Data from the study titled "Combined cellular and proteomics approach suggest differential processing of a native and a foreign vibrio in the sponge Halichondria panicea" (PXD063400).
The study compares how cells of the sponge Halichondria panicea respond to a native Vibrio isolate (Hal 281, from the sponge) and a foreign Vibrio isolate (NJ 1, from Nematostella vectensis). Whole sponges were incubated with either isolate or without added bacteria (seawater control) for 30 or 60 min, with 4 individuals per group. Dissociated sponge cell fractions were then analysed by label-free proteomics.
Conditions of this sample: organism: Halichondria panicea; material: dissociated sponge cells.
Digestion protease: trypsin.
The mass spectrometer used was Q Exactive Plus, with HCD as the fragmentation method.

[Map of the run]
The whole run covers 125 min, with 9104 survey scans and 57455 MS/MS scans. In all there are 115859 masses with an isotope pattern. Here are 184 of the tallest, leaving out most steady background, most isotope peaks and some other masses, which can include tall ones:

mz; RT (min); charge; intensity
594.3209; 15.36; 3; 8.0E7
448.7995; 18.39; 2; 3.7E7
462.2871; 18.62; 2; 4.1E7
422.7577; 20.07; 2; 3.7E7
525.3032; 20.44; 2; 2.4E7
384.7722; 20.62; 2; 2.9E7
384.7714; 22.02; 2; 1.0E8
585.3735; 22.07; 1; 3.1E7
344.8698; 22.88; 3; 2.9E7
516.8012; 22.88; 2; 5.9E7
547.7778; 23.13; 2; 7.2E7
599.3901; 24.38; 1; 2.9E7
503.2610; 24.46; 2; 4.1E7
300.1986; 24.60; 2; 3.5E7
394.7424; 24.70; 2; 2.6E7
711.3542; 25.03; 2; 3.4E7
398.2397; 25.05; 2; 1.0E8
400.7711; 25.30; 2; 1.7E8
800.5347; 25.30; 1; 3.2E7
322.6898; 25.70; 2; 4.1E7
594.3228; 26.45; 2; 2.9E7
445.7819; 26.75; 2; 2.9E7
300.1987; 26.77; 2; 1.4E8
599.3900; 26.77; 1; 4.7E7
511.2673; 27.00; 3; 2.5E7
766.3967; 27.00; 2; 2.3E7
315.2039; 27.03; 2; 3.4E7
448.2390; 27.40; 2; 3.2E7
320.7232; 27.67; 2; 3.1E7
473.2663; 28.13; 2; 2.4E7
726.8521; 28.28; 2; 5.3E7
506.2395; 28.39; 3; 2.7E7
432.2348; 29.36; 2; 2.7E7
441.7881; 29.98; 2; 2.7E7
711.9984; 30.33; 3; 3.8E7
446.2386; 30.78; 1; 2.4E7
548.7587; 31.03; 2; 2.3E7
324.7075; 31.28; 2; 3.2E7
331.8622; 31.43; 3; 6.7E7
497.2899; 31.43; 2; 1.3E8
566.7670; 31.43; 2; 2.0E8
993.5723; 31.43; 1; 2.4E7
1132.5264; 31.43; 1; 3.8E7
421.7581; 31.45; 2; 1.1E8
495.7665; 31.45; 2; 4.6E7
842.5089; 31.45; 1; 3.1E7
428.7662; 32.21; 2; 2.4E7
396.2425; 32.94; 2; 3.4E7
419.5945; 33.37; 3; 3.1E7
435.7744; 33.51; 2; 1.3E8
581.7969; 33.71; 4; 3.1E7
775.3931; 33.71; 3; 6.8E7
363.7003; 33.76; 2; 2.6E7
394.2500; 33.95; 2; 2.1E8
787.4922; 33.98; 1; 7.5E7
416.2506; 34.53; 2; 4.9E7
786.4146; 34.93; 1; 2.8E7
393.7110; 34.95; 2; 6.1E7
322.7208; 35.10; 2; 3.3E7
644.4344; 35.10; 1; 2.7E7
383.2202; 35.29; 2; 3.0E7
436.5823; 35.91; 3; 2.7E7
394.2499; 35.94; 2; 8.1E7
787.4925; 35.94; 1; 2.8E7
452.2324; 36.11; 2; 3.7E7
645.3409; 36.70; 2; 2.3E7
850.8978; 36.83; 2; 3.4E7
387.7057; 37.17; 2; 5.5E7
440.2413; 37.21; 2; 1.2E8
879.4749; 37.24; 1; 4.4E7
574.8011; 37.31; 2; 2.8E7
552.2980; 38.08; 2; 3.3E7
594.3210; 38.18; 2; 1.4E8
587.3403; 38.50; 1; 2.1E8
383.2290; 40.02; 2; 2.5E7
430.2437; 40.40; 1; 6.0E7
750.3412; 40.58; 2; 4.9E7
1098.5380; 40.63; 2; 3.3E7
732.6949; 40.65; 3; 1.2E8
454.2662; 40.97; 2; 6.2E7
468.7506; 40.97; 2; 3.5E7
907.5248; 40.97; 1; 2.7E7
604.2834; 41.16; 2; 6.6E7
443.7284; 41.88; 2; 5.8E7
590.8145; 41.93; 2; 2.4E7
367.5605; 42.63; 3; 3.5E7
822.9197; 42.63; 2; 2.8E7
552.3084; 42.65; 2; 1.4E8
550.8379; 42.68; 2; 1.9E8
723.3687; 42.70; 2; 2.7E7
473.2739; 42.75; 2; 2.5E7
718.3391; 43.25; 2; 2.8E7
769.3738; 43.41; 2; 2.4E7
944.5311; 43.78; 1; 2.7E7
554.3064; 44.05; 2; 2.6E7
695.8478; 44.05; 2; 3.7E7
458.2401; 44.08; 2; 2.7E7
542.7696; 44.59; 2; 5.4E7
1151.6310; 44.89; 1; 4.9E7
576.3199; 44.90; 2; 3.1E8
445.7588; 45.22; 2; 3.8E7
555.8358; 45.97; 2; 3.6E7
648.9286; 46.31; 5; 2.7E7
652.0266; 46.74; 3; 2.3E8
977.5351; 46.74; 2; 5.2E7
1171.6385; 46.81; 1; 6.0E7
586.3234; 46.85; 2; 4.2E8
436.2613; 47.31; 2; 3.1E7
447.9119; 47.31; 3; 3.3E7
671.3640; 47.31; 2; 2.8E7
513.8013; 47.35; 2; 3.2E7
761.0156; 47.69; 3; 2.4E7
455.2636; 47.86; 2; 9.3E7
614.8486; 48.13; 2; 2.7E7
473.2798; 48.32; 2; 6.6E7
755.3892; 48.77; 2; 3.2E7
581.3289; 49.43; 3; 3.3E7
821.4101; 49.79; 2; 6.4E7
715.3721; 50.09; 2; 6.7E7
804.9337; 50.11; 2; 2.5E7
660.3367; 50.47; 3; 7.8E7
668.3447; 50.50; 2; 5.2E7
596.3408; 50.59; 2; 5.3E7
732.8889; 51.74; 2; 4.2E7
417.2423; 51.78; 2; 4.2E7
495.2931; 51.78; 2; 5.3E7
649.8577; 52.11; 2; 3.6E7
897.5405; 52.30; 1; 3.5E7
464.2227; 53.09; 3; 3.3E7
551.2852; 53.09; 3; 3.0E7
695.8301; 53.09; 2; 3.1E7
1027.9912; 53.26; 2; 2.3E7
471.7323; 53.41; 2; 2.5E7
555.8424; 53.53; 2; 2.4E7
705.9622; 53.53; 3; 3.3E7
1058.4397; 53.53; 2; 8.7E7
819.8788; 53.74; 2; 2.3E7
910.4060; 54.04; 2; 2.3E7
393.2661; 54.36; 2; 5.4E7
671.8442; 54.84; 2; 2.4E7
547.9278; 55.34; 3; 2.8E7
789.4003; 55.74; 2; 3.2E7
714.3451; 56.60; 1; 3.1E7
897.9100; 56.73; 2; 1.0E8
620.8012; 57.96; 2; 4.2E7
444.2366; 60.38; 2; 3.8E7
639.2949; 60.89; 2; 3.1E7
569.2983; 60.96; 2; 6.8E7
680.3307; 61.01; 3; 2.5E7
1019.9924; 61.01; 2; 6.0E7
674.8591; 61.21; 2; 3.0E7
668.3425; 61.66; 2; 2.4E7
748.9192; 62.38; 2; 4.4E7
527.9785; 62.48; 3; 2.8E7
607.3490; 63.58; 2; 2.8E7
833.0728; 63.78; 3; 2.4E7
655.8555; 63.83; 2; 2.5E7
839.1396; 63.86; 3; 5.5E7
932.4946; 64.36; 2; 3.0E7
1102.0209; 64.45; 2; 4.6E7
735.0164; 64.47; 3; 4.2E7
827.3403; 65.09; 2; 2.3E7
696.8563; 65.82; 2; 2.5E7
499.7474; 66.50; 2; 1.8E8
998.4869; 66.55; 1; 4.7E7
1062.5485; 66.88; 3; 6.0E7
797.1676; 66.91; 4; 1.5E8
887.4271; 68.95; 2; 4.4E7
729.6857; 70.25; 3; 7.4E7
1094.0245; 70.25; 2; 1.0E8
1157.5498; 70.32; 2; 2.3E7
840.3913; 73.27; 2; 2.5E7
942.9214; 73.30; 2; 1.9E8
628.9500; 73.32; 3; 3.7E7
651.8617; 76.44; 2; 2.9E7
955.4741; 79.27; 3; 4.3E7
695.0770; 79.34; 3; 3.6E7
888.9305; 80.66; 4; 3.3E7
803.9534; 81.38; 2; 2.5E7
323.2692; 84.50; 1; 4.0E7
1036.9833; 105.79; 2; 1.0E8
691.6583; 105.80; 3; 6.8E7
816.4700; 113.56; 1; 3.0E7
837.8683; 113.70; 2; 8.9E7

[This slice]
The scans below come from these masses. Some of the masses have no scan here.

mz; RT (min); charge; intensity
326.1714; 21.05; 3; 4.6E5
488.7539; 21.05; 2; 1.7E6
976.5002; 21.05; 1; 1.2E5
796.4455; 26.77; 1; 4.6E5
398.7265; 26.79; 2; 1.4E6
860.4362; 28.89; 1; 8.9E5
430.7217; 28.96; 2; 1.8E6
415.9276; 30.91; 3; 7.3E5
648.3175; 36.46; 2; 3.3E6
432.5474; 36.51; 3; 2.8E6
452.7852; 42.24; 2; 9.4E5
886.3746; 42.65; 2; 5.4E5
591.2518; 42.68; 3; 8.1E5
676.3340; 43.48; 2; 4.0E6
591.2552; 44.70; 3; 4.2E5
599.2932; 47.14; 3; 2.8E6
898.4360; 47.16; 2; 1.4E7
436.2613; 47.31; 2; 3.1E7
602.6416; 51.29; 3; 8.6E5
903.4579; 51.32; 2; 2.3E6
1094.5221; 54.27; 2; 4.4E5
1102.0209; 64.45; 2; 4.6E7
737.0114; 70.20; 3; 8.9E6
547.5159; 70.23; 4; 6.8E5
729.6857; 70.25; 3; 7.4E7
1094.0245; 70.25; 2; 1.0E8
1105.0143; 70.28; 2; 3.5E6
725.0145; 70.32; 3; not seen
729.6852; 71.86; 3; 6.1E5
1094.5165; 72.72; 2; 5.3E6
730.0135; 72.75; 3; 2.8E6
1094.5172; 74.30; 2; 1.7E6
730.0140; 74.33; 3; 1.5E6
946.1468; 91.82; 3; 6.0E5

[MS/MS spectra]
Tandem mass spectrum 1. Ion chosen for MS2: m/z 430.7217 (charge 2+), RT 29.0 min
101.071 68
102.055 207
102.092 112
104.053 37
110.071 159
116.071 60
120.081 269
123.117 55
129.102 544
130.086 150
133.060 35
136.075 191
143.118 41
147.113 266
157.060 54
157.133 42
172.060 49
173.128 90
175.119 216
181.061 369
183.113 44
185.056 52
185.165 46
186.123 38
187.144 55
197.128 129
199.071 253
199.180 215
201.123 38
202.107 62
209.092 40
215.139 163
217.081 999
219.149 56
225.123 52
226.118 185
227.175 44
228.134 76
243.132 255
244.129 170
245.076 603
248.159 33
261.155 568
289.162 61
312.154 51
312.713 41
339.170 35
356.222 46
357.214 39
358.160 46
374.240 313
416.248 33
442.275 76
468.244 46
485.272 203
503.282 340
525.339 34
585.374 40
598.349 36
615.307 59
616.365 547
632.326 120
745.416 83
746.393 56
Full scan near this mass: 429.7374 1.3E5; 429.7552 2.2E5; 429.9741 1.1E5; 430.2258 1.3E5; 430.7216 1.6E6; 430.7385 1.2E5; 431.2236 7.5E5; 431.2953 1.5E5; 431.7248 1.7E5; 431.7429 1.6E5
Proposed peptide: DLEELNK, probability 90%
Annotation: 102.06: immonium E | 129.10: y(1)-H2O | 130.09: y(1)-NH3 | 147.11: y(1) | 201.12: a(2) | 244.13: y(2)-NH3 | 261.16: y(2) | 357.21: y(3)-NH3 | 358.16: b(3) | 374.24: y(3) | 485.27: y(4)-H2O | 503.28: y(4) | 632.33: y(5)

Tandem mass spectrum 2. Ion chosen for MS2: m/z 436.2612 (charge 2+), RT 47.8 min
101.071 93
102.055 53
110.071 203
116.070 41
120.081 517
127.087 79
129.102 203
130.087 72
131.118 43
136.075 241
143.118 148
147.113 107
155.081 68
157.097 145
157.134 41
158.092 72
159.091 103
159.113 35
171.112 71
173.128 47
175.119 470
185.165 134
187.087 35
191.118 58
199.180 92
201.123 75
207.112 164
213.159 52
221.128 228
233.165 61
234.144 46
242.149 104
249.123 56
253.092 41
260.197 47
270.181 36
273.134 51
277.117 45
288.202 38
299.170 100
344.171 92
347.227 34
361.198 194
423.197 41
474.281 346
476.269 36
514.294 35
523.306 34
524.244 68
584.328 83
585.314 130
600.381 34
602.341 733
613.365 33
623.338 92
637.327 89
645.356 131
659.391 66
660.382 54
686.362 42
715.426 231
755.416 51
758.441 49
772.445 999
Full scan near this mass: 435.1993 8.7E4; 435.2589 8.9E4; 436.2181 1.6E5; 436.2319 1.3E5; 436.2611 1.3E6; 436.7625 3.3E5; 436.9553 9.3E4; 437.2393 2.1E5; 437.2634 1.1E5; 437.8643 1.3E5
Proposed peptide: VGLQIWR, probability 70% or VGIQIWR, probability 25%
These differ only by I and L, which have the same mass.
Annotation (top candidate): 101.07: immonium Q | 129.10: a(2) | 143.12: internal GL-CO | 157.10: b(2) | 158.09: y(1)-NH3 | 159.09: immonium W | 171.11: internal GL | 175.12: y(1) | 242.15: internal LQ | 270.18: b(3) | 299.17: internal GLQ | 344.17: y(2)-NH3 | 361.20: y(2) | 474.28: y(3) | 584.33: y(4)-H2O | 585.31: y(4)-NH3 | 602.34: y(4) | 715.43: y(5) | 755.42: y(6)-NH3 | 772.45: y(6)

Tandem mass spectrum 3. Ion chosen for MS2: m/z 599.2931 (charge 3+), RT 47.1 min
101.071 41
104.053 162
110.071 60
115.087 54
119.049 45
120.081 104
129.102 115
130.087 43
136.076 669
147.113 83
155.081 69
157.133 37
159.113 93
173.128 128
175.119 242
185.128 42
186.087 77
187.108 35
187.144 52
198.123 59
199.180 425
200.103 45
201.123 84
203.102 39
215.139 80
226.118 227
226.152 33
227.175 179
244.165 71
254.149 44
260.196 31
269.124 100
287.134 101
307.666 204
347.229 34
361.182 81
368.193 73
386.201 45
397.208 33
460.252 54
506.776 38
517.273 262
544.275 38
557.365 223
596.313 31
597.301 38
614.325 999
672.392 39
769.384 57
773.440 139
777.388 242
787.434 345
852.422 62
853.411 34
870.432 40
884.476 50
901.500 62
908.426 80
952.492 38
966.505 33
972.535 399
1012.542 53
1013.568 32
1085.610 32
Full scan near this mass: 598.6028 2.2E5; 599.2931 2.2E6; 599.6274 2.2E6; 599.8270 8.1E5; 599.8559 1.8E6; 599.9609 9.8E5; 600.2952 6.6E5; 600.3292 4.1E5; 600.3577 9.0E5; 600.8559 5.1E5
Proposed peptide: ANTVLSGGSTM[Oxidation]FPGVADR, probability 99%
Annotation: 104.05: immonium M | 120.08: immonium F | 175.12: y(1) | 186.09: b(2) | 254.15: internal PGV | 269.12: b(3)-H2O | 287.13: b(3) | 307.67: y(6) 2+ | 361.18: y(3) | 368.19: b(4)-H2O | 386.20: b(4) | 460.25: y(4) | 517.27: y(5) | 596.31: y(6)-H2O | 597.30: y(6)-NH3 | 614.33: y(6) | 769.38: b(9)-H2O | 870.43: b(10)-H2O | 908.43: y(8)

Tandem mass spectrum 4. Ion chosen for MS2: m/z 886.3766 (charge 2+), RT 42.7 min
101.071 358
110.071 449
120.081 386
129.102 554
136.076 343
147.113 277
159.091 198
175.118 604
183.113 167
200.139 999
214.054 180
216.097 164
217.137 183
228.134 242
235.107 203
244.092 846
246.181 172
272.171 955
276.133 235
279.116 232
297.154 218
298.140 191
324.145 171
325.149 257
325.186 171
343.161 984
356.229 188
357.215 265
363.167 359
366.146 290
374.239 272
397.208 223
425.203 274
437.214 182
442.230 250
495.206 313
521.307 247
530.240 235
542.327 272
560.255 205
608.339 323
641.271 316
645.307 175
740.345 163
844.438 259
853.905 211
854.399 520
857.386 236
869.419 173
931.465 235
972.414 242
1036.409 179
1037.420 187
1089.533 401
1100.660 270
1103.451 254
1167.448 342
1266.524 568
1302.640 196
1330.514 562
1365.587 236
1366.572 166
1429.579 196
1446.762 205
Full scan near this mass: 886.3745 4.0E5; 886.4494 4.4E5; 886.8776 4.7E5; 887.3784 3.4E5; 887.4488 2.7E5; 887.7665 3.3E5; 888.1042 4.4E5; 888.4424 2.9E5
Proposed peptide: QDVVYMDEM[Oxidation]AHFDR, probability 95%
Annotation: 101.07: a(1) | 110.07: immonium H | 120.08: immonium F | 136.08: immonium Y | 175.12: y(1) | 216.10: a(2) | 244.09: b(2) | 325.15: b(3)-H2O | 343.16: b(3) | 425.20: b(4)-NH3 | 437.21: y(3) | 442.23: b(4) | 645.31: y(5) | 857.39: y(7)-CH4SO | 972.41: y(8)-CH4SO | 1036.41: y(8) | 1037.42: y(8) isotope | 1103.45: y(9)-CH4SO | 1167.45: y(9) | 1266.52: y(10)-CH4SO | 1330.51: y(10) | 1365.59: y(11)-CH4SO | 1429.58: y(11)

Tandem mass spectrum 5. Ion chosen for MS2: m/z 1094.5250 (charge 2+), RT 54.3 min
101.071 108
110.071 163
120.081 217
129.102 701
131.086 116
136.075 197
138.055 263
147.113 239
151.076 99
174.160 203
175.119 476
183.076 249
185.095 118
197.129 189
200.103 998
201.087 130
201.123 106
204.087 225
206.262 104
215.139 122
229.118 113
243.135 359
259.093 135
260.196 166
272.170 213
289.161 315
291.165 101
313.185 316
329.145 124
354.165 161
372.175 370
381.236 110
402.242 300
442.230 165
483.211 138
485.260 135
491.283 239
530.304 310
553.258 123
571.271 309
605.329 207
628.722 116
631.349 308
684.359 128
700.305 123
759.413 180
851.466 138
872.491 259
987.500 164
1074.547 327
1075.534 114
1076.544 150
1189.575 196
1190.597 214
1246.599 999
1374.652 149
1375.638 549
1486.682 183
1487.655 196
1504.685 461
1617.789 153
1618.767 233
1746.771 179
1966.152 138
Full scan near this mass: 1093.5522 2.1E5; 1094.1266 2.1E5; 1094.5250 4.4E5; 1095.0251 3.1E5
Proposed peptide: unidentified

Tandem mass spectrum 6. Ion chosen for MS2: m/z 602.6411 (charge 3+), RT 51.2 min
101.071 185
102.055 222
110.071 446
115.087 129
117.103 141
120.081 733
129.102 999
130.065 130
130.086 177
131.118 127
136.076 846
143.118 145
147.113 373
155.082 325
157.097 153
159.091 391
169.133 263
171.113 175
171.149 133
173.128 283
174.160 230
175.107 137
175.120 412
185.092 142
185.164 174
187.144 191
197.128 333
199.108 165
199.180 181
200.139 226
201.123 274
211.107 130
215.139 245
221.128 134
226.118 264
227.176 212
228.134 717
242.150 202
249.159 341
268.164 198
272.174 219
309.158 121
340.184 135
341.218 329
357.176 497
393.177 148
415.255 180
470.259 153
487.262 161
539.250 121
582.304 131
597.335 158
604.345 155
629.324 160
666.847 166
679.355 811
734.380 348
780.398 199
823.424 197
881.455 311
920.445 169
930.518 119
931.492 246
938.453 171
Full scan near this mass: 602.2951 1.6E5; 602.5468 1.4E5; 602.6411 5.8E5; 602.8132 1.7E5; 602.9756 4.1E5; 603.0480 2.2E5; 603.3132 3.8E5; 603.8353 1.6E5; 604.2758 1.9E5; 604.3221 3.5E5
Proposed peptide: VQEIPQTETTPFYPR, probability 99%
Annotation: 101.07: immonium Q | 102.06: immonium E | 120.08: immonium F | 136.08: immonium Y | 175.12: y(1) | 200.14: a(2) | 211.11: b(2)-NH3 | 228.13: b(2) | 272.17: y(2) | 340.18: y(5) 2+ | 357.18: b(3) | 470.26: b(4) | 582.30: y(4) | 679.36: y(5) | 780.40: y(6) | 881.46: y(7)

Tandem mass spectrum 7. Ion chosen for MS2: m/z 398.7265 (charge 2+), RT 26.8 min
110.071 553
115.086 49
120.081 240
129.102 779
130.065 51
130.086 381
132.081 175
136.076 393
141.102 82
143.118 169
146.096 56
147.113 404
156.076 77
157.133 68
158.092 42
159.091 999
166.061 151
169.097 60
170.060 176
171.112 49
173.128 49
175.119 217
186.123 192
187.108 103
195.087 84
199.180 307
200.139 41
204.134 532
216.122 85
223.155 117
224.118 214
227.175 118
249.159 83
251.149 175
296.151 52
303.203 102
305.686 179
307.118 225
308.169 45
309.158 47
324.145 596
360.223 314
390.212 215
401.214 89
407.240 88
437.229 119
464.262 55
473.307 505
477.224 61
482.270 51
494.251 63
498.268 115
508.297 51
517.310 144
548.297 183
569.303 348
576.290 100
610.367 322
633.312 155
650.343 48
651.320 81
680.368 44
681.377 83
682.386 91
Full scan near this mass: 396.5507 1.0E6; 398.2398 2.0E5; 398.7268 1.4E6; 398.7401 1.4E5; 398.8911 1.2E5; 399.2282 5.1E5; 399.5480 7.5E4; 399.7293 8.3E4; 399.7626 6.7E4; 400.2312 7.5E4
Proposed peptide: WHLGVGK, probability 99%
Annotation: 110.07: immonium H | 129.10: y(1)-H2O | 130.09: y(1)-NH3 | 143.12: internal LG-CO | 147.11: y(1) | 159.09: immonium W | 171.11: internal LG | 186.12: y(2)-H2O | 187.11: y(2)-NH3 | 204.13: y(2) | 223.16: internal HL-CO | 251.15: internal HL | 296.15: a(2) | 303.20: y(3) | 305.69: y(6) 2+ | 308.17: internal HLG | 324.15: b(2) | 360.22: y(4) | 390.21: precursor-NH3 2+ | 407.24: internal HLGV | 437.23: b(3) | 473.31: y(5) | 494.25: b(4) | 610.37: y(6) | 650.34: b(6)

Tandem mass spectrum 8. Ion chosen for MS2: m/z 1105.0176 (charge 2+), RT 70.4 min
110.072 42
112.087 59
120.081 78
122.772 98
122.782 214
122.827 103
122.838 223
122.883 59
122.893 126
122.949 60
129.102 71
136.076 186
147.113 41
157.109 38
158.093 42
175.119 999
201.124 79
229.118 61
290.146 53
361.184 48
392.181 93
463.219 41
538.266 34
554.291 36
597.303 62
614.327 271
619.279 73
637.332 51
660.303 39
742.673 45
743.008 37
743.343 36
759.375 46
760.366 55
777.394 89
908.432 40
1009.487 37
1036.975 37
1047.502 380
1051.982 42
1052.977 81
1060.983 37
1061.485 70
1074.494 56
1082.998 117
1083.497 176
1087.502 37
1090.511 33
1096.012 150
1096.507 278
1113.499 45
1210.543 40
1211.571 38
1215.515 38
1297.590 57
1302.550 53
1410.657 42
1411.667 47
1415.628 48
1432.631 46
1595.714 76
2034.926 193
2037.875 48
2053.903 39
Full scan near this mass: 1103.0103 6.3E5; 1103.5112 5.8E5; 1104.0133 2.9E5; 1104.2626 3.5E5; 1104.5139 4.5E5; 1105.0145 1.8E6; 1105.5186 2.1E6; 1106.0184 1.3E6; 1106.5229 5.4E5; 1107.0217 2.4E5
Proposed peptide: none found

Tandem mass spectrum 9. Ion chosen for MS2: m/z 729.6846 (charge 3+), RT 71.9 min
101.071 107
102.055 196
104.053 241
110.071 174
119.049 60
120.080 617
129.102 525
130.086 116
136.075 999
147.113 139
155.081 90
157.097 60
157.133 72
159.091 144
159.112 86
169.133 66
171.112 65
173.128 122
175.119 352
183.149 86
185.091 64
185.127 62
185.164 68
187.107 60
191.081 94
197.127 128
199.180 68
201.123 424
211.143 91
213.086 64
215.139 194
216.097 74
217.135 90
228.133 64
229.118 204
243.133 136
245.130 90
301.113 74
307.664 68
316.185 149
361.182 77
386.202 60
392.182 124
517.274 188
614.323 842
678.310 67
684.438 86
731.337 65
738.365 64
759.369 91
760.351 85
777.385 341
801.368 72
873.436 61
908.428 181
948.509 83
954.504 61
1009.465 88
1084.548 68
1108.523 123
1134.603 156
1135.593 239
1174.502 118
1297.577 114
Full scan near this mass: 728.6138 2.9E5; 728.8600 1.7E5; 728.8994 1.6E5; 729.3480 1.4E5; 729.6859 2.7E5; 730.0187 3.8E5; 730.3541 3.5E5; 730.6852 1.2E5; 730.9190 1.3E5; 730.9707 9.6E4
Compared with scan 3, the neutral mass is about 391.17 Da heavier. The peaks in common include scan 3's y(1), y(3), y(5), y(6), y(6) 2+ and y(8). Moved by the same mass: that scan's b(3) to 678.31 (b(6) here), b(4) to 777.39 (b(7) here).
Proposed peptide: DLYANTVLSGGSTM[Oxidation]FPGVADR, probability 99%
Annotation: 104.05: immonium M | 120.08: immonium F | 129.10: internal GV-CO | 136.08: immonium Y | 155.08: internal PG | 157.10: internal GV | 171.11: internal VA | 175.12: y(1) | 201.12: a(2) | 216.10: internal NT | 217.14: internal FP-CO | 228.13: internal GVA | 229.12: b(2) | 245.13: internal FP | 307.66: y(6) 2+ | 361.18: y(3) | 386.20: internal ANTV | 392.18: b(3) | 517.27: y(5) | 614.32: y(6) | 678.31: b(6) | 759.37: b(7)-H2O | 760.35: b(7)-NH3 | 777.39: b(7) | 873.44: b(8)-NH3 | 908.43: y(8) | 1009.47: y(9) | 1297.58: y(13)

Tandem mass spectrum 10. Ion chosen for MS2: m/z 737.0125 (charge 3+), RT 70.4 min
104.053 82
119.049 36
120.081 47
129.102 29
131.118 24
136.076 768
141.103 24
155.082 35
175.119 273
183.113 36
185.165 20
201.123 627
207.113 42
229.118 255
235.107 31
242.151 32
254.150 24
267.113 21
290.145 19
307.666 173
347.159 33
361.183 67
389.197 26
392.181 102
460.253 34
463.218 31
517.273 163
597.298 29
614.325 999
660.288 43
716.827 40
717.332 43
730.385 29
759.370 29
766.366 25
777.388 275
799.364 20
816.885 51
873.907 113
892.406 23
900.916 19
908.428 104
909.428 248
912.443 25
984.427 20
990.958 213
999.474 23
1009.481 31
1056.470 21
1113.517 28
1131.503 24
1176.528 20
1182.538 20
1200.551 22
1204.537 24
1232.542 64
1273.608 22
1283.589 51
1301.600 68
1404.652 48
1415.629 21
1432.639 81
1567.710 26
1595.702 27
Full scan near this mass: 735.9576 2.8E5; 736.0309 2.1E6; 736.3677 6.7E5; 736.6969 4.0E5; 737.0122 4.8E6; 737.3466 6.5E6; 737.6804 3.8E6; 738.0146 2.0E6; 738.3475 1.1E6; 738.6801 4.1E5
Proposed peptide: no peptide assigned

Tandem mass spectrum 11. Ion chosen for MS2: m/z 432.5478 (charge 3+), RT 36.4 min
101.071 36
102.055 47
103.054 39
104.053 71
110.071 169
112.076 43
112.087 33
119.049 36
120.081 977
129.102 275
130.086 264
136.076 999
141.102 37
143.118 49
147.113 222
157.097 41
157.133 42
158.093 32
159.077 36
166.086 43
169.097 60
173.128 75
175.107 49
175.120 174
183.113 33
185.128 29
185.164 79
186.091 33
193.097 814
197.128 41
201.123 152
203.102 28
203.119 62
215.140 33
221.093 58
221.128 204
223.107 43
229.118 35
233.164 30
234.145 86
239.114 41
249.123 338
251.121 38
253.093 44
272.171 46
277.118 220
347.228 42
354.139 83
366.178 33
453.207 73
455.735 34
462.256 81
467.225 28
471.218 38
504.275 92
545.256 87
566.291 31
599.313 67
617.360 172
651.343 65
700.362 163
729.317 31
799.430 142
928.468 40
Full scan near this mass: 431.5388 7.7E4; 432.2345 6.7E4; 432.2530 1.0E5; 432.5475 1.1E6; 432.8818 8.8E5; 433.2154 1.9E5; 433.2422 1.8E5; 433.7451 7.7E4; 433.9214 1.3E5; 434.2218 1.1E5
Proposed peptide: GYFEVTHDISK, probability 99%
Annotation: 102.06: immonium E | 110.07: immonium H | 120.08: immonium F | 129.10: y(1)-H2O | 130.09: y(1)-NH3 | 136.08: immonium Y | 147.11: y(1) | 173.13: internal VT-CO | 183.11: internal VT-H2O | 193.10: a(2) | 201.12: internal VT | 221.09: b(2) | 229.12: internal EV | 234.15: y(2) | 239.11: internal TH | 249.12: internal FE-CO | 253.09: internal HD | 277.12: internal FE | 347.23: y(3) | 354.14: internal THD | 366.18: internal HDI | 453.21: internal VTHD | 455.74: y(8)-H2O 2+ | 462.26: y(4) | 467.23: internal EVTH | 599.31: y(5) | 700.36: y(6) | 799.43: y(7) | 928.47: y(8)

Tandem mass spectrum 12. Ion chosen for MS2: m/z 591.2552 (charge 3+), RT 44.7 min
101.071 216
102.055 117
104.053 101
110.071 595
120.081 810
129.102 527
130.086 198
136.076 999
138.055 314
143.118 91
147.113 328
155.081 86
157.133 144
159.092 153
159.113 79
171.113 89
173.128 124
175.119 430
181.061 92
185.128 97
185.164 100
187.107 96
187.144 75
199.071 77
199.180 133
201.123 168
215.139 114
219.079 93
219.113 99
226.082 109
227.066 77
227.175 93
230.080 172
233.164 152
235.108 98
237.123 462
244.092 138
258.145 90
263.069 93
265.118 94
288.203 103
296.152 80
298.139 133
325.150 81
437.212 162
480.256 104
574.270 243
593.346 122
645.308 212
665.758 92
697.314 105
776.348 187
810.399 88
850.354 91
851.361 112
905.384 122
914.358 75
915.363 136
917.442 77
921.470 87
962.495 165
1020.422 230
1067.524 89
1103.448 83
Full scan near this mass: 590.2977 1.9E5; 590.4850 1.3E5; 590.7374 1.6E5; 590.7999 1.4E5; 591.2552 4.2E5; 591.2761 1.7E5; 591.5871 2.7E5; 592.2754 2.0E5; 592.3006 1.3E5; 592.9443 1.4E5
Same neutral mass as scan 4, in a different charge state, but 2 min later. A modification may sit on another residue here, which would move the fragments between the two sites. Recurring here: scan 4's b(2), y(1), y(3) and y(5).
Proposed peptide: QDVVYM[Oxidation]DEMAHFDR, probability 99%
Annotation: 101.07: a(1) | 102.06: immonium E | 104.05: immonium M | 110.07: immonium H | 120.08: immonium F | 136.08: immonium Y | 175.12: y(1) | 219.11: y(3) 2+ | 226.08: b(2)-H2O | 227.07: b(2)-NH3 | 244.09: b(2) | 263.07: internal M[Oxidation]D | 325.15: b(3)-H2O | 437.21: y(3) | 574.27: y(4) | 645.31: y(5) | 665.76: y(10) 2+ | 776.35: y(6) | 905.38: y(7) | 1020.42: y(8) | 1103.45: y(9)-CH4SO

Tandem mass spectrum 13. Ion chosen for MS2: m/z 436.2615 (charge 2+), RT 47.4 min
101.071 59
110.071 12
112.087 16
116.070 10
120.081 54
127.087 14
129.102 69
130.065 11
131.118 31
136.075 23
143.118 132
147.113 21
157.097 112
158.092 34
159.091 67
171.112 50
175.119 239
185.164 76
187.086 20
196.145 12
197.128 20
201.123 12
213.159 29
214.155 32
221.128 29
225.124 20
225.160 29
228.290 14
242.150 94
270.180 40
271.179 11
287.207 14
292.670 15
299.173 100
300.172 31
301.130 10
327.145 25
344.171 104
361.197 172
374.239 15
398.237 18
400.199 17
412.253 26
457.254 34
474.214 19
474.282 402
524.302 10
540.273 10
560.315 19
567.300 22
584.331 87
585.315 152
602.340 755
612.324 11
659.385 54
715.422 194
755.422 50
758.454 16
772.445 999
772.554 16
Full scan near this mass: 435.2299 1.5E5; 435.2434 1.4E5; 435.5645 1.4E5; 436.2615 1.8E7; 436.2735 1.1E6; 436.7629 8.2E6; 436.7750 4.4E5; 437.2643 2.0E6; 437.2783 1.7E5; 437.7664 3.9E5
Proposed peptide: VGLQIWR, probability 70% or VGIQIWR, probability 25%
These differ only by I and L, which have the same mass.
Annotation (top candidate): 101.07: immonium Q | 112.09: immonium R-NH3 | 129.10: a(2) | 143.12: internal GL-CO | 157.10: b(2) | 158.09: y(1)-NH3 | 159.09: immonium W | 171.11: internal GL | 175.12: y(1) | 214.16: internal LQ-CO | 242.15: internal LQ | 270.18: b(3) | 299.17: internal GLQ | 300.17: internal IW | 344.17: y(2)-NH3 | 361.20: y(2) | 398.24: b(4) | 412.25: internal GLQI | 457.25: y(3)-NH3 | 474.28: y(3) | 584.33: y(4)-H2O | 585.32: y(4)-NH3 | 602.34: y(4) | 715.42: y(5) | 755.42: y(6)-NH3 | 772.45: y(6)

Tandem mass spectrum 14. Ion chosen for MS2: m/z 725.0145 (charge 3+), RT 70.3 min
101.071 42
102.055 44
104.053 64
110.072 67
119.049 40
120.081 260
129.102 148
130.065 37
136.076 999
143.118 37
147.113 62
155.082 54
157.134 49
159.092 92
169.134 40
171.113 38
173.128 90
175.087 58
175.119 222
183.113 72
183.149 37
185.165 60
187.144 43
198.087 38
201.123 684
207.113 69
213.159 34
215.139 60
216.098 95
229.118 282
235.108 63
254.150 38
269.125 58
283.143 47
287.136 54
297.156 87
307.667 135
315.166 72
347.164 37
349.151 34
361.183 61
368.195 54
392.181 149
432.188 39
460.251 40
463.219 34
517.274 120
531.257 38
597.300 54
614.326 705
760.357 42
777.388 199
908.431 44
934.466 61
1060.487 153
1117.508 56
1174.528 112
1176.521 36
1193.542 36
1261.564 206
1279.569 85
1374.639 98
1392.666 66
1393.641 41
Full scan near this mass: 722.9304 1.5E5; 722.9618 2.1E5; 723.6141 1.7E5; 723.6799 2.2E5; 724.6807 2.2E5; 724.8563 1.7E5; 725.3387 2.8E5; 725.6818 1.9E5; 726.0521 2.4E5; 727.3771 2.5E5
Proposed peptide: DLYAN[Deamidated]TVLSGGSTMFPGVADR as its M+1 isotope, probability 85% or DLYANTVLSGGSTMFPGVADR as its M+2 isotope, probability 5%
Either deamidation, or the instrument picked a heavier isotope.
Annotation (top candidate): 104.05: immonium M | 120.08: immonium F | 136.08: immonium Y | 143.12: internal VA-CO | 155.08: internal PG | 171.11: internal VA | 175.12: y(1) | 185.17: internal VL-CO | 201.12: a(2) | 207.11: internal YA-CO | 213.16: internal VL | 229.12: b(2) | 235.11: internal YA | 254.15: internal PGV | 307.67: y(6) 2+ | 315.17: internal LSGG | 361.18: y(3) | 392.18: b(3) | 460.25: y(4) | 463.22: b(4) | 517.27: y(5) | 597.30: y(6)-NH3 | 614.33: y(6) | 760.36: b(7)-H2O | 1393.64: b(14)-H2O

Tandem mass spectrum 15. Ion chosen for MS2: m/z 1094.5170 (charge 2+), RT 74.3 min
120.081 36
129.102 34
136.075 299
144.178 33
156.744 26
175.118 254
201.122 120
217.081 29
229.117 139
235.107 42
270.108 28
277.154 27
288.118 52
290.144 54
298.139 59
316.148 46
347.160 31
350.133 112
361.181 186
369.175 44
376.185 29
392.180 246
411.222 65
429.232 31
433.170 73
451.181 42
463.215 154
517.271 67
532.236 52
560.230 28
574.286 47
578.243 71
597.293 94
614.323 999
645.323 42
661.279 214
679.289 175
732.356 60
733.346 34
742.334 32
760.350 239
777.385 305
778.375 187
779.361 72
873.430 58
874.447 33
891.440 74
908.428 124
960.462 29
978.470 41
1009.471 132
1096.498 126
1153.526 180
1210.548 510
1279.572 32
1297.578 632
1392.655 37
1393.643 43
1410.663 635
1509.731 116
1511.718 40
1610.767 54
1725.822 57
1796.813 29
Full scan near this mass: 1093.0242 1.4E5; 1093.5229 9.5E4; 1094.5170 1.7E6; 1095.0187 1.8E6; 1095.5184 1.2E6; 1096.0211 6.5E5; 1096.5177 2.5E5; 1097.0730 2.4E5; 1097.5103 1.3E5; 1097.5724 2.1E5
Relative to scan 9, the neutral mass is about 0.99 Da heavier. Shared peaks include that scan's b(3), y(1), y(3), y(5), y(6), y(8), y(9) and y(13). Moved by the same mass: scan 9's b(6) to 679.29.
Proposed peptide: DLYAN[Deamidated]TVLSGGSTM[Oxidation]FPGVADR, probability 98%
Annotation: 120.08: immonium F | 136.08: immonium Y | 175.12: y(1) | 201.12: a(2) | 217.08: internal N[Deamidated]T | 229.12: b(2) | 235.11: internal YA | 270.11: internal AN[Deamidated]T-H2O | 277.15: internal LY | 288.12: internal AN[Deamidated]T | 290.14: y(2) | 298.14: internal N[Deamidated]TV-H2O | 316.15: internal N[Deamidated]TV | 350.13: internal YAN[Deamidated] | 361.18: y(3) | 392.18: b(3) | 429.23: internal N[Deamidated]TVL | 451.18: internal YAN[Deamidated]T | 463.22: b(4) | 517.27: y(5) | 560.23: b(5)-H2O | 578.24: b(5) | 597.29: y(6)-NH3 | 614.32: y(6) | 661.28: b(6)-H2O | 679.29: b(6) | 760.35: b(7)-H2O | 873.43: b(8)-H2O | 891.44: b(8) | 908.43: y(8) | 960.46: b(9)-H2O | 978.47: b(9) | 1009.47: y(9) | 1096.50: y(10) | 1153.53: y(11) | 1210.55: y(12) | 1279.57: y(13)-H2O | 1297.58: y(13) | 1392.66: y(14)-H2O | 1393.64: y(14)-NH3 | 1410.66: y(14) | 1509.73: y(15) | 1610.77: y(16)

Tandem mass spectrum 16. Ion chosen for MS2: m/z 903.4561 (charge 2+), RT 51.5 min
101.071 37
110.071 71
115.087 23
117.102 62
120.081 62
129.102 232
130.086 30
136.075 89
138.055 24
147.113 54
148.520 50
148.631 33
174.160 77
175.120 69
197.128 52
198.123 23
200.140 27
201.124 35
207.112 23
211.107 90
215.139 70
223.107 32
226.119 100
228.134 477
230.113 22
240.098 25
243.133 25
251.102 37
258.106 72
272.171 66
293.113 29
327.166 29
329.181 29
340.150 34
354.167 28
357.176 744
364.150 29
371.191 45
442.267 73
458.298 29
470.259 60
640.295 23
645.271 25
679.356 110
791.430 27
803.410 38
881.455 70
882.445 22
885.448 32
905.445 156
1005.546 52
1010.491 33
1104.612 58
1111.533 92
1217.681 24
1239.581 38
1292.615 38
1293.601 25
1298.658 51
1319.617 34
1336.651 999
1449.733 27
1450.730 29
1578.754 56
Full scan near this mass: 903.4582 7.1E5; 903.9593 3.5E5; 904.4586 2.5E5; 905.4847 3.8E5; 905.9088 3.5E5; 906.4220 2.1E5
The same neutral mass as scan 6, in a different charge state and at about the same time. The peaks in common include that scan's b(2), b(3), b(4), y(1), y(2), y(5) and y(7).
Proposed peptide: VQEIPQTETTPFYPR, probability 99%
Annotation: 101.07: immonium Q | 120.08: immonium F | 136.08: immonium Y | 175.12: y(1) | 198.12: internal PQ-CO | 200.14: a(2) | 211.11: b(2)-NH3 | 215.14: internal EI-CO | 226.12: internal PQ | 228.13: b(2) | 230.11: internal QT | 240.10: internal QE-H2O | 243.13: internal EI | 258.11: internal QE | 272.17: y(2) | 327.17: internal PQT | 329.18: a(3) | 340.15: b(3)-NH3 | 357.18: b(3) | 371.19: internal QEI | 442.27: a(4) | 470.26: b(4) | 679.36: y(5) | 881.46: y(7) | 1010.49: y(8) | 1111.53: y(9) | 1239.58: y(10) | 1319.62: y(11)-NH3 | 1336.65: y(11) | 1449.73: y(12) | 1450.73: y(12) isotope | 1578.75: y(13)

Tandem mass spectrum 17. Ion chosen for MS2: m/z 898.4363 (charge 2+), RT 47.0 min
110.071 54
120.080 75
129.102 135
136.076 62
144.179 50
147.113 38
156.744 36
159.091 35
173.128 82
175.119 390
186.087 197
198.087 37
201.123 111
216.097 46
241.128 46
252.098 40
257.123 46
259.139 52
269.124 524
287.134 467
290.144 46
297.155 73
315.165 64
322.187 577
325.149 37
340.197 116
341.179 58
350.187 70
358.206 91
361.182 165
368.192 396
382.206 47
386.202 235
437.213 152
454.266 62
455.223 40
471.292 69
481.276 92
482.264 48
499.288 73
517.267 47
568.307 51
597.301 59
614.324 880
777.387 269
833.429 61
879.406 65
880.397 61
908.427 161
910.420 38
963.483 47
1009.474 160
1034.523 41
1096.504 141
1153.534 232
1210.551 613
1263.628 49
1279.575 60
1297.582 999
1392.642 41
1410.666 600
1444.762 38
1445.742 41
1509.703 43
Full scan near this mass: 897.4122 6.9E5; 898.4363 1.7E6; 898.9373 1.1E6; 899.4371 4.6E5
The same neutral mass as scan 3, at another charge and at about the same time. Shared peaks include scan 3's b(2), b(3), b(4), y(1), y(3), y(5), y(6) and y(8).
Proposed peptide: ANTVLSGGSTM[Oxidation]FPGVADR, probability 98%
Annotation: 120.08: immonium F | 173.13: internal TV-CO | 175.12: y(1) | 186.09: b(2) | 198.09: internal NT-H2O | 201.12: internal TV | 216.10: internal NT | 259.14: a(3) | 269.12: b(3)-H2O | 287.13: b(3) | 290.14: y(2) | 297.16: internal NTV-H2O | 315.17: internal NTV | 358.21: a(4) | 361.18: y(3) | 368.19: b(4)-H2O | 386.20: b(4) | 471.29: a(5) | 481.28: b(5)-H2O | 482.26: b(5)-NH3 | 499.29: b(5) | 517.27: y(5) | 568.31: b(6)-H2O | 597.30: y(6)-NH3 | 614.32: y(6) | 908.43: y(8) | 1009.47: y(9) | 1096.50: y(10) | 1153.53: y(11) | 1210.55: y(12) | 1297.58: y(13) | 1392.64: y(14)-H2O | 1410.67: y(14) | 1445.74: y(15)-CH4SO

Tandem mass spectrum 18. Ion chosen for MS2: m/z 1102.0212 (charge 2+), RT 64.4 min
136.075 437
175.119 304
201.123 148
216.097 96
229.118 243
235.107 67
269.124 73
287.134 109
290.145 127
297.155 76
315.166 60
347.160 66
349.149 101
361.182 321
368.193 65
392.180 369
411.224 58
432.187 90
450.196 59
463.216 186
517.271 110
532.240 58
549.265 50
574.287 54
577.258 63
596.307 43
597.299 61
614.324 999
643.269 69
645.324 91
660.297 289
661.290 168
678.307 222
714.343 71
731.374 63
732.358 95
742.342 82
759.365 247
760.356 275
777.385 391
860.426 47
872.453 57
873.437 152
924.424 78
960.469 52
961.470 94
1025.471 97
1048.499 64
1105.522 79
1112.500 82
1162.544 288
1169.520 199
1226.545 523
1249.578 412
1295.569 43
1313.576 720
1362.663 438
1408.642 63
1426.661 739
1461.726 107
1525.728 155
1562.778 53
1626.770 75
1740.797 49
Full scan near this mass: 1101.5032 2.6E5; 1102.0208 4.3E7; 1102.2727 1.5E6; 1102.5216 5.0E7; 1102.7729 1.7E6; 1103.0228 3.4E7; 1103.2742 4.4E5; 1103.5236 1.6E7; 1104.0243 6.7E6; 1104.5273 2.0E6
Proposed peptide: no confident match

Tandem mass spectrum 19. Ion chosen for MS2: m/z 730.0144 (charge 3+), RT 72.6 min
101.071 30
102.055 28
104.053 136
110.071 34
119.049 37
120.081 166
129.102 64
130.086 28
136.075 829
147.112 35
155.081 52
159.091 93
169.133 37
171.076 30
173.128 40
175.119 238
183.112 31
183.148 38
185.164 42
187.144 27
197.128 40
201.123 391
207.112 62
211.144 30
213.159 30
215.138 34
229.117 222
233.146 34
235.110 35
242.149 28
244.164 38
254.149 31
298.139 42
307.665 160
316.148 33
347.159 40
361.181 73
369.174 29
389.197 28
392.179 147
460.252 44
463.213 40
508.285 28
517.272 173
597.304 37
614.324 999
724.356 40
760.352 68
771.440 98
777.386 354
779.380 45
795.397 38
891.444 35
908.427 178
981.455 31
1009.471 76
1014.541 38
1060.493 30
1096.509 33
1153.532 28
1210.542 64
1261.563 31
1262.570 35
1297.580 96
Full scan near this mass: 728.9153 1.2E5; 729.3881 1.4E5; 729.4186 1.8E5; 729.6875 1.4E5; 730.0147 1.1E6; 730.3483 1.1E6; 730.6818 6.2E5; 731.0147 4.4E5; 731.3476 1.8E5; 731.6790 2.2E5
Same neutral mass as scan 15, at another charge, but 2 min earlier. Shared peaks include that scan's y(5), y(6), y(8), y(9), y(10), y(11), y(12) and y(13).
Proposed peptide: DLYAN[Deamidated]TVLSGGSTM[Oxidation]FPGVADR, probability 85% or something unlisted, probability 15%
Annotation: 104.05: immonium M | 120.08: immonium F | 136.08: immonium Y | 155.08: internal PG | 175.12: y(1) | 185.16: internal VL-CO | 201.12: a(2) | 213.16: internal VL | 229.12: b(2) | 254.15: internal PGV | 298.14: internal N[Deamidated]TV-H2O | 307.67: y(6) 2+ | 316.15: internal N[Deamidated]TV | 361.18: y(3) | 392.18: b(3) | 460.25: y(4) | 463.21: b(4) | 517.27: y(5) | 597.30: y(6)-NH3 | 614.32: y(6) | 760.35: b(7)-H2O | 891.44: b(8) | 908.43: y(8) | 1009.47: y(9) | 1096.51: y(10) | 1153.53: y(11) | 1210.54: y(12) | 1297.58: y(13)

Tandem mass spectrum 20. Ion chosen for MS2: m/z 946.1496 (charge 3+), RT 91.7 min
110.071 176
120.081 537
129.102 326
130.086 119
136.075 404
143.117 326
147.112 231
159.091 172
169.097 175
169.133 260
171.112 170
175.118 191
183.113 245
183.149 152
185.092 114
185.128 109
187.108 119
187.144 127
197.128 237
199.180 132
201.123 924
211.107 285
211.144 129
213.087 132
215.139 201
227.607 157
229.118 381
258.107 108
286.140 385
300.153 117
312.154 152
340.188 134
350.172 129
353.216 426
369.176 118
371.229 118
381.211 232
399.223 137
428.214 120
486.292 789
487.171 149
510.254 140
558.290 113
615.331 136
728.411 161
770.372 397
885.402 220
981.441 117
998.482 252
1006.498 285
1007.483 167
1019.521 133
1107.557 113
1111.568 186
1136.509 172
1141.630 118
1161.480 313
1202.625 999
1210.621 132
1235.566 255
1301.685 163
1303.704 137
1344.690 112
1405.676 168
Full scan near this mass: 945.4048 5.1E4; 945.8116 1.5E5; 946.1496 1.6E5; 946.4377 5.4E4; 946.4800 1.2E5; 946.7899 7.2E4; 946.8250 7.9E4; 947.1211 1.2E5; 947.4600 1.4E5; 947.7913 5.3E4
Proposed peptide: EVGIEFMDLYSHLIPVYDVEPLEK as its M+1 isotope, probability 90%
Annotation: 110.07: immonium H | 120.08: immonium F | 129.10: y(1)-H2O | 130.09: y(1)-NH3 | 136.08: immonium Y | 147.11: y(1) | 201.12: a(2) | 211.11: b(2)-H2O | 229.12: b(2) | 286.14: b(3) | 300.15: internal GIE | 340.19: internal EPL | 371.23: y(3)-H2O | 381.21: b(4)-H2O | 399.22: b(4) | 486.29: y(4) | 510.25: b(5)-H2O | 615.33: y(5) | 1301.69: y(11) | 1344.69: y(23)-H2O 2+

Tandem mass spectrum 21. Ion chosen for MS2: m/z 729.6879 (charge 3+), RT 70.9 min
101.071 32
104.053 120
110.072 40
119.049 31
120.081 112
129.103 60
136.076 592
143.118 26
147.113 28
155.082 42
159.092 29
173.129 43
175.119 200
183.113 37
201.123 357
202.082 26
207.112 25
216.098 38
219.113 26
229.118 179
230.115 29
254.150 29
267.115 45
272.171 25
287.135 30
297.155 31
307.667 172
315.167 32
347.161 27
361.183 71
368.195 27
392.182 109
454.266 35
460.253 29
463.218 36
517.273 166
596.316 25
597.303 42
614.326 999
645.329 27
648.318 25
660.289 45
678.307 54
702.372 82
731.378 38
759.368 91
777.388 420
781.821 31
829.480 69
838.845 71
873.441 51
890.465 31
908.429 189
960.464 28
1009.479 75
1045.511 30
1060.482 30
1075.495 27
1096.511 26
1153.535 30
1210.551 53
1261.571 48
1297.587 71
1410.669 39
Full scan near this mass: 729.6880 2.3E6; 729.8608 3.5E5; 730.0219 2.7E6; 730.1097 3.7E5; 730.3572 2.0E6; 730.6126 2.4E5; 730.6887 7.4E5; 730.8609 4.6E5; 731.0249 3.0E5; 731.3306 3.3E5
The same precursor as scan 9. The peaks in common include scan 9's y(1), y(3), y(5), y(6), y(6) 2+, y(8), y(9) and y(13).
Proposed peptide: DLYANTVLSGGSTM[Oxidation]FPGVADR, probability 99%
Annotation: 104.05: immonium M | 120.08: immonium F | 136.08: immonium Y | 155.08: internal PG | 175.12: y(1) | 201.12: a(2) | 202.08: internal SGG | 216.10: internal NT | 229.12: b(2) | 254.15: internal PGV | 287.14: internal ANT | 297.16: internal NTV-H2O | 307.67: y(6) 2+ | 315.17: internal NTV | 361.18: y(3) | 392.18: b(3) | 460.25: y(4) | 463.22: b(4) | 517.27: y(5) | 596.32: y(6)-H2O | 597.30: y(6)-NH3 | 614.33: y(6) | 678.31: b(6) | 759.37: b(7)-H2O | 873.44: b(8)-NH3 | 890.47: b(8) | 908.43: y(8) | 960.46: b(9)-NH3 | 1009.48: y(9) | 1096.51: y(10) | 1153.54: y(11) | 1210.55: y(12) | 1297.59: y(13) | 1410.67: y(14)

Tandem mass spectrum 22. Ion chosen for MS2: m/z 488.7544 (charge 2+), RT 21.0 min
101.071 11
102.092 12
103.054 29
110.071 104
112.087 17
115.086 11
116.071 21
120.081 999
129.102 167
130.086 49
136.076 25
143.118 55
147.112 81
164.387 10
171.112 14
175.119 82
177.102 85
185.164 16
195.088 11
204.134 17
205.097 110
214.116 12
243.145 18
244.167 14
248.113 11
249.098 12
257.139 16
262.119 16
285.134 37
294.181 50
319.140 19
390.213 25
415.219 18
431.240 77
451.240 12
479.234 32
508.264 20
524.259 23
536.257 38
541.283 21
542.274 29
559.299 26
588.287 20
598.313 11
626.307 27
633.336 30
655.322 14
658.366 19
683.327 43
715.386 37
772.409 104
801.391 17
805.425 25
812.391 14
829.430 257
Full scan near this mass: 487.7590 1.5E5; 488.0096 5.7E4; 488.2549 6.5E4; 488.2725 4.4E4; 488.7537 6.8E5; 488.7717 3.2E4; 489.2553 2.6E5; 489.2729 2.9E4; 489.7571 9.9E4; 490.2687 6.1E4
Proposed peptide: FGGGVQHFK, probability 99%
Annotation: 101.07: immonium Q | 110.07: immonium H | 120.08: immonium F | 129.10: y(1)-H2O | 130.09: y(1)-NH3 | 147.11: y(1) | 177.10: a(2) | 205.10: b(2) | 214.12: internal GGV | 257.14: internal HF-CO | 262.12: b(3) | 285.13: internal HF | 294.18: y(2) | 319.14: b(4) | 415.22: y(8) 2+ | 431.24: y(3) | 541.28: y(4)-H2O | 542.27: y(4)-NH3 | 559.30: y(4) | 658.37: y(5) | 683.33: b(7) | 715.39: y(6) | 772.41: y(7) | 829.43: y(8)

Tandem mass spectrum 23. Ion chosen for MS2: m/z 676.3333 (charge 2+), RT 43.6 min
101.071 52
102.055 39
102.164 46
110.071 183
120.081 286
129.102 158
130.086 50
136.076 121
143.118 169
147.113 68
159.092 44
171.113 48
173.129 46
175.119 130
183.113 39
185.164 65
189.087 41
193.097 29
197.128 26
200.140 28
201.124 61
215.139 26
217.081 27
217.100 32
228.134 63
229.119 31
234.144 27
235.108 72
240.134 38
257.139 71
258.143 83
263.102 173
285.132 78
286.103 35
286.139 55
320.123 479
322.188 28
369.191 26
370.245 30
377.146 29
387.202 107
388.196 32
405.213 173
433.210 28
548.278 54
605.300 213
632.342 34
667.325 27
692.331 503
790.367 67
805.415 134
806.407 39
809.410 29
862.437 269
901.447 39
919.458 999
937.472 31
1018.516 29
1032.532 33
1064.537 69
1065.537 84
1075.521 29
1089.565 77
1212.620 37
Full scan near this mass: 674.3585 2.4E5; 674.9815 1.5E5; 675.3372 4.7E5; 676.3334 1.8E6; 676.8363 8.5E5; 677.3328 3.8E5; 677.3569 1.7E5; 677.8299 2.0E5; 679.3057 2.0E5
Proposed peptide: FDGIGGISGGGATSR, probability 50% or FDGIGGLSGGGATSR, probability 50%
These differ only by I and L, which have the same mass.
Annotation (top candidate): 120.08: immonium F | 143.12: internal GI-CO | 171.11: internal GI | 173.13: internal IS-CO | 175.12: y(1) | 183.11: internal IS-H2O | 189.09: internal TS | 201.12: internal IS | 228.13: internal GIG | 235.11: a(2) | 240.13: internal GIS-H2O | 258.14: internal GIS | 263.10: b(2) | 286.14: internal DGI | 320.12: b(3) | 405.21: a(4) | 433.21: b(4) | 548.28: y(6) | 605.30: y(7) | 667.33: precursor-H2O 2+ | 692.33: y(8) | 805.42: y(9) | 862.44: y(10) | 901.45: y(11)-H2O | 919.46: y(11) | 1032.53: y(12) | 1089.57: y(13)

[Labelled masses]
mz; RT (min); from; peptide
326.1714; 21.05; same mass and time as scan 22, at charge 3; FGGGVQHFK
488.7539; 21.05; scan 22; FGGGVQHFK
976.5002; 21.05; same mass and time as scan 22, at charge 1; FGGGVQHFK
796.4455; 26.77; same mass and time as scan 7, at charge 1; WHLGVGK
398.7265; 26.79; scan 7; WHLGVGK
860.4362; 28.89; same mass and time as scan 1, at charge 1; DLEELNK
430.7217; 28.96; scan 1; DLEELNK
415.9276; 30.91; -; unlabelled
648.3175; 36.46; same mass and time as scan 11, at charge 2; GYFEVTHDISK
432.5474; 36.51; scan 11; GYFEVTHDISK
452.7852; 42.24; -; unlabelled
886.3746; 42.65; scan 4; QDVVYMDEM[Oxidation]AHFDR
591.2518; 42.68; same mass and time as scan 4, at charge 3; QDVVYMDEM[Oxidation]AHFDR
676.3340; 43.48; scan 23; FDGIGGISGGGATSR (I or L uncertain)
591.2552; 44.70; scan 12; QDVVYM[Oxidation]DEMAHFDR
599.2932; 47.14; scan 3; ANTVLSGGSTM[Oxidation]FPGVADR
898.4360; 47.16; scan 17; ANTVLSGGSTM[Oxidation]FPGVADR
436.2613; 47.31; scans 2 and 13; VGLQIWR (I or L uncertain)
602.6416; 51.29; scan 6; VQEIPQTETTPFYPR
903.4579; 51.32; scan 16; VQEIPQTETTPFYPR
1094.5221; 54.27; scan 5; unlabelled
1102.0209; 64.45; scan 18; unlabelled
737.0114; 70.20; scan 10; unlabelled
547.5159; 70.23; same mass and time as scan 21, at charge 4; DLYANTVLSGGSTM[Oxidation]FPGVADR
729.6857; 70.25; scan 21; DLYANTVLSGGSTM[Oxidation]FPGVADR
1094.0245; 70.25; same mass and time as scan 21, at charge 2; DLYANTVLSGGSTM[Oxidation]FPGVADR
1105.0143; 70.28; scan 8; unlabelled
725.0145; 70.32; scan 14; DLYAN[Deamidated]TVLSGGSTMFPGVADR as its M+1 isotope
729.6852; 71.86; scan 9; DLYANTVLSGGSTM[Oxidation]FPGVADR
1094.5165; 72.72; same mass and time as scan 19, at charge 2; DLYAN[Deamidated]TVLSGGSTM[Oxidation]FPGVADR
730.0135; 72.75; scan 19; DLYAN[Deamidated]TVLSGGSTM[Oxidation]FPGVADR
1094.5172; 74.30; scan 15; DLYAN[Deamidated]TVLSGGSTM[Oxidation]FPGVADR
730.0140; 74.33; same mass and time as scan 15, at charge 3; DLYAN[Deamidated]TVLSGGSTM[Oxidation]FPGVADR
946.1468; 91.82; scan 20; EVGIEFMDLYSHLIPVYDVEPLEK as its M+1 isotope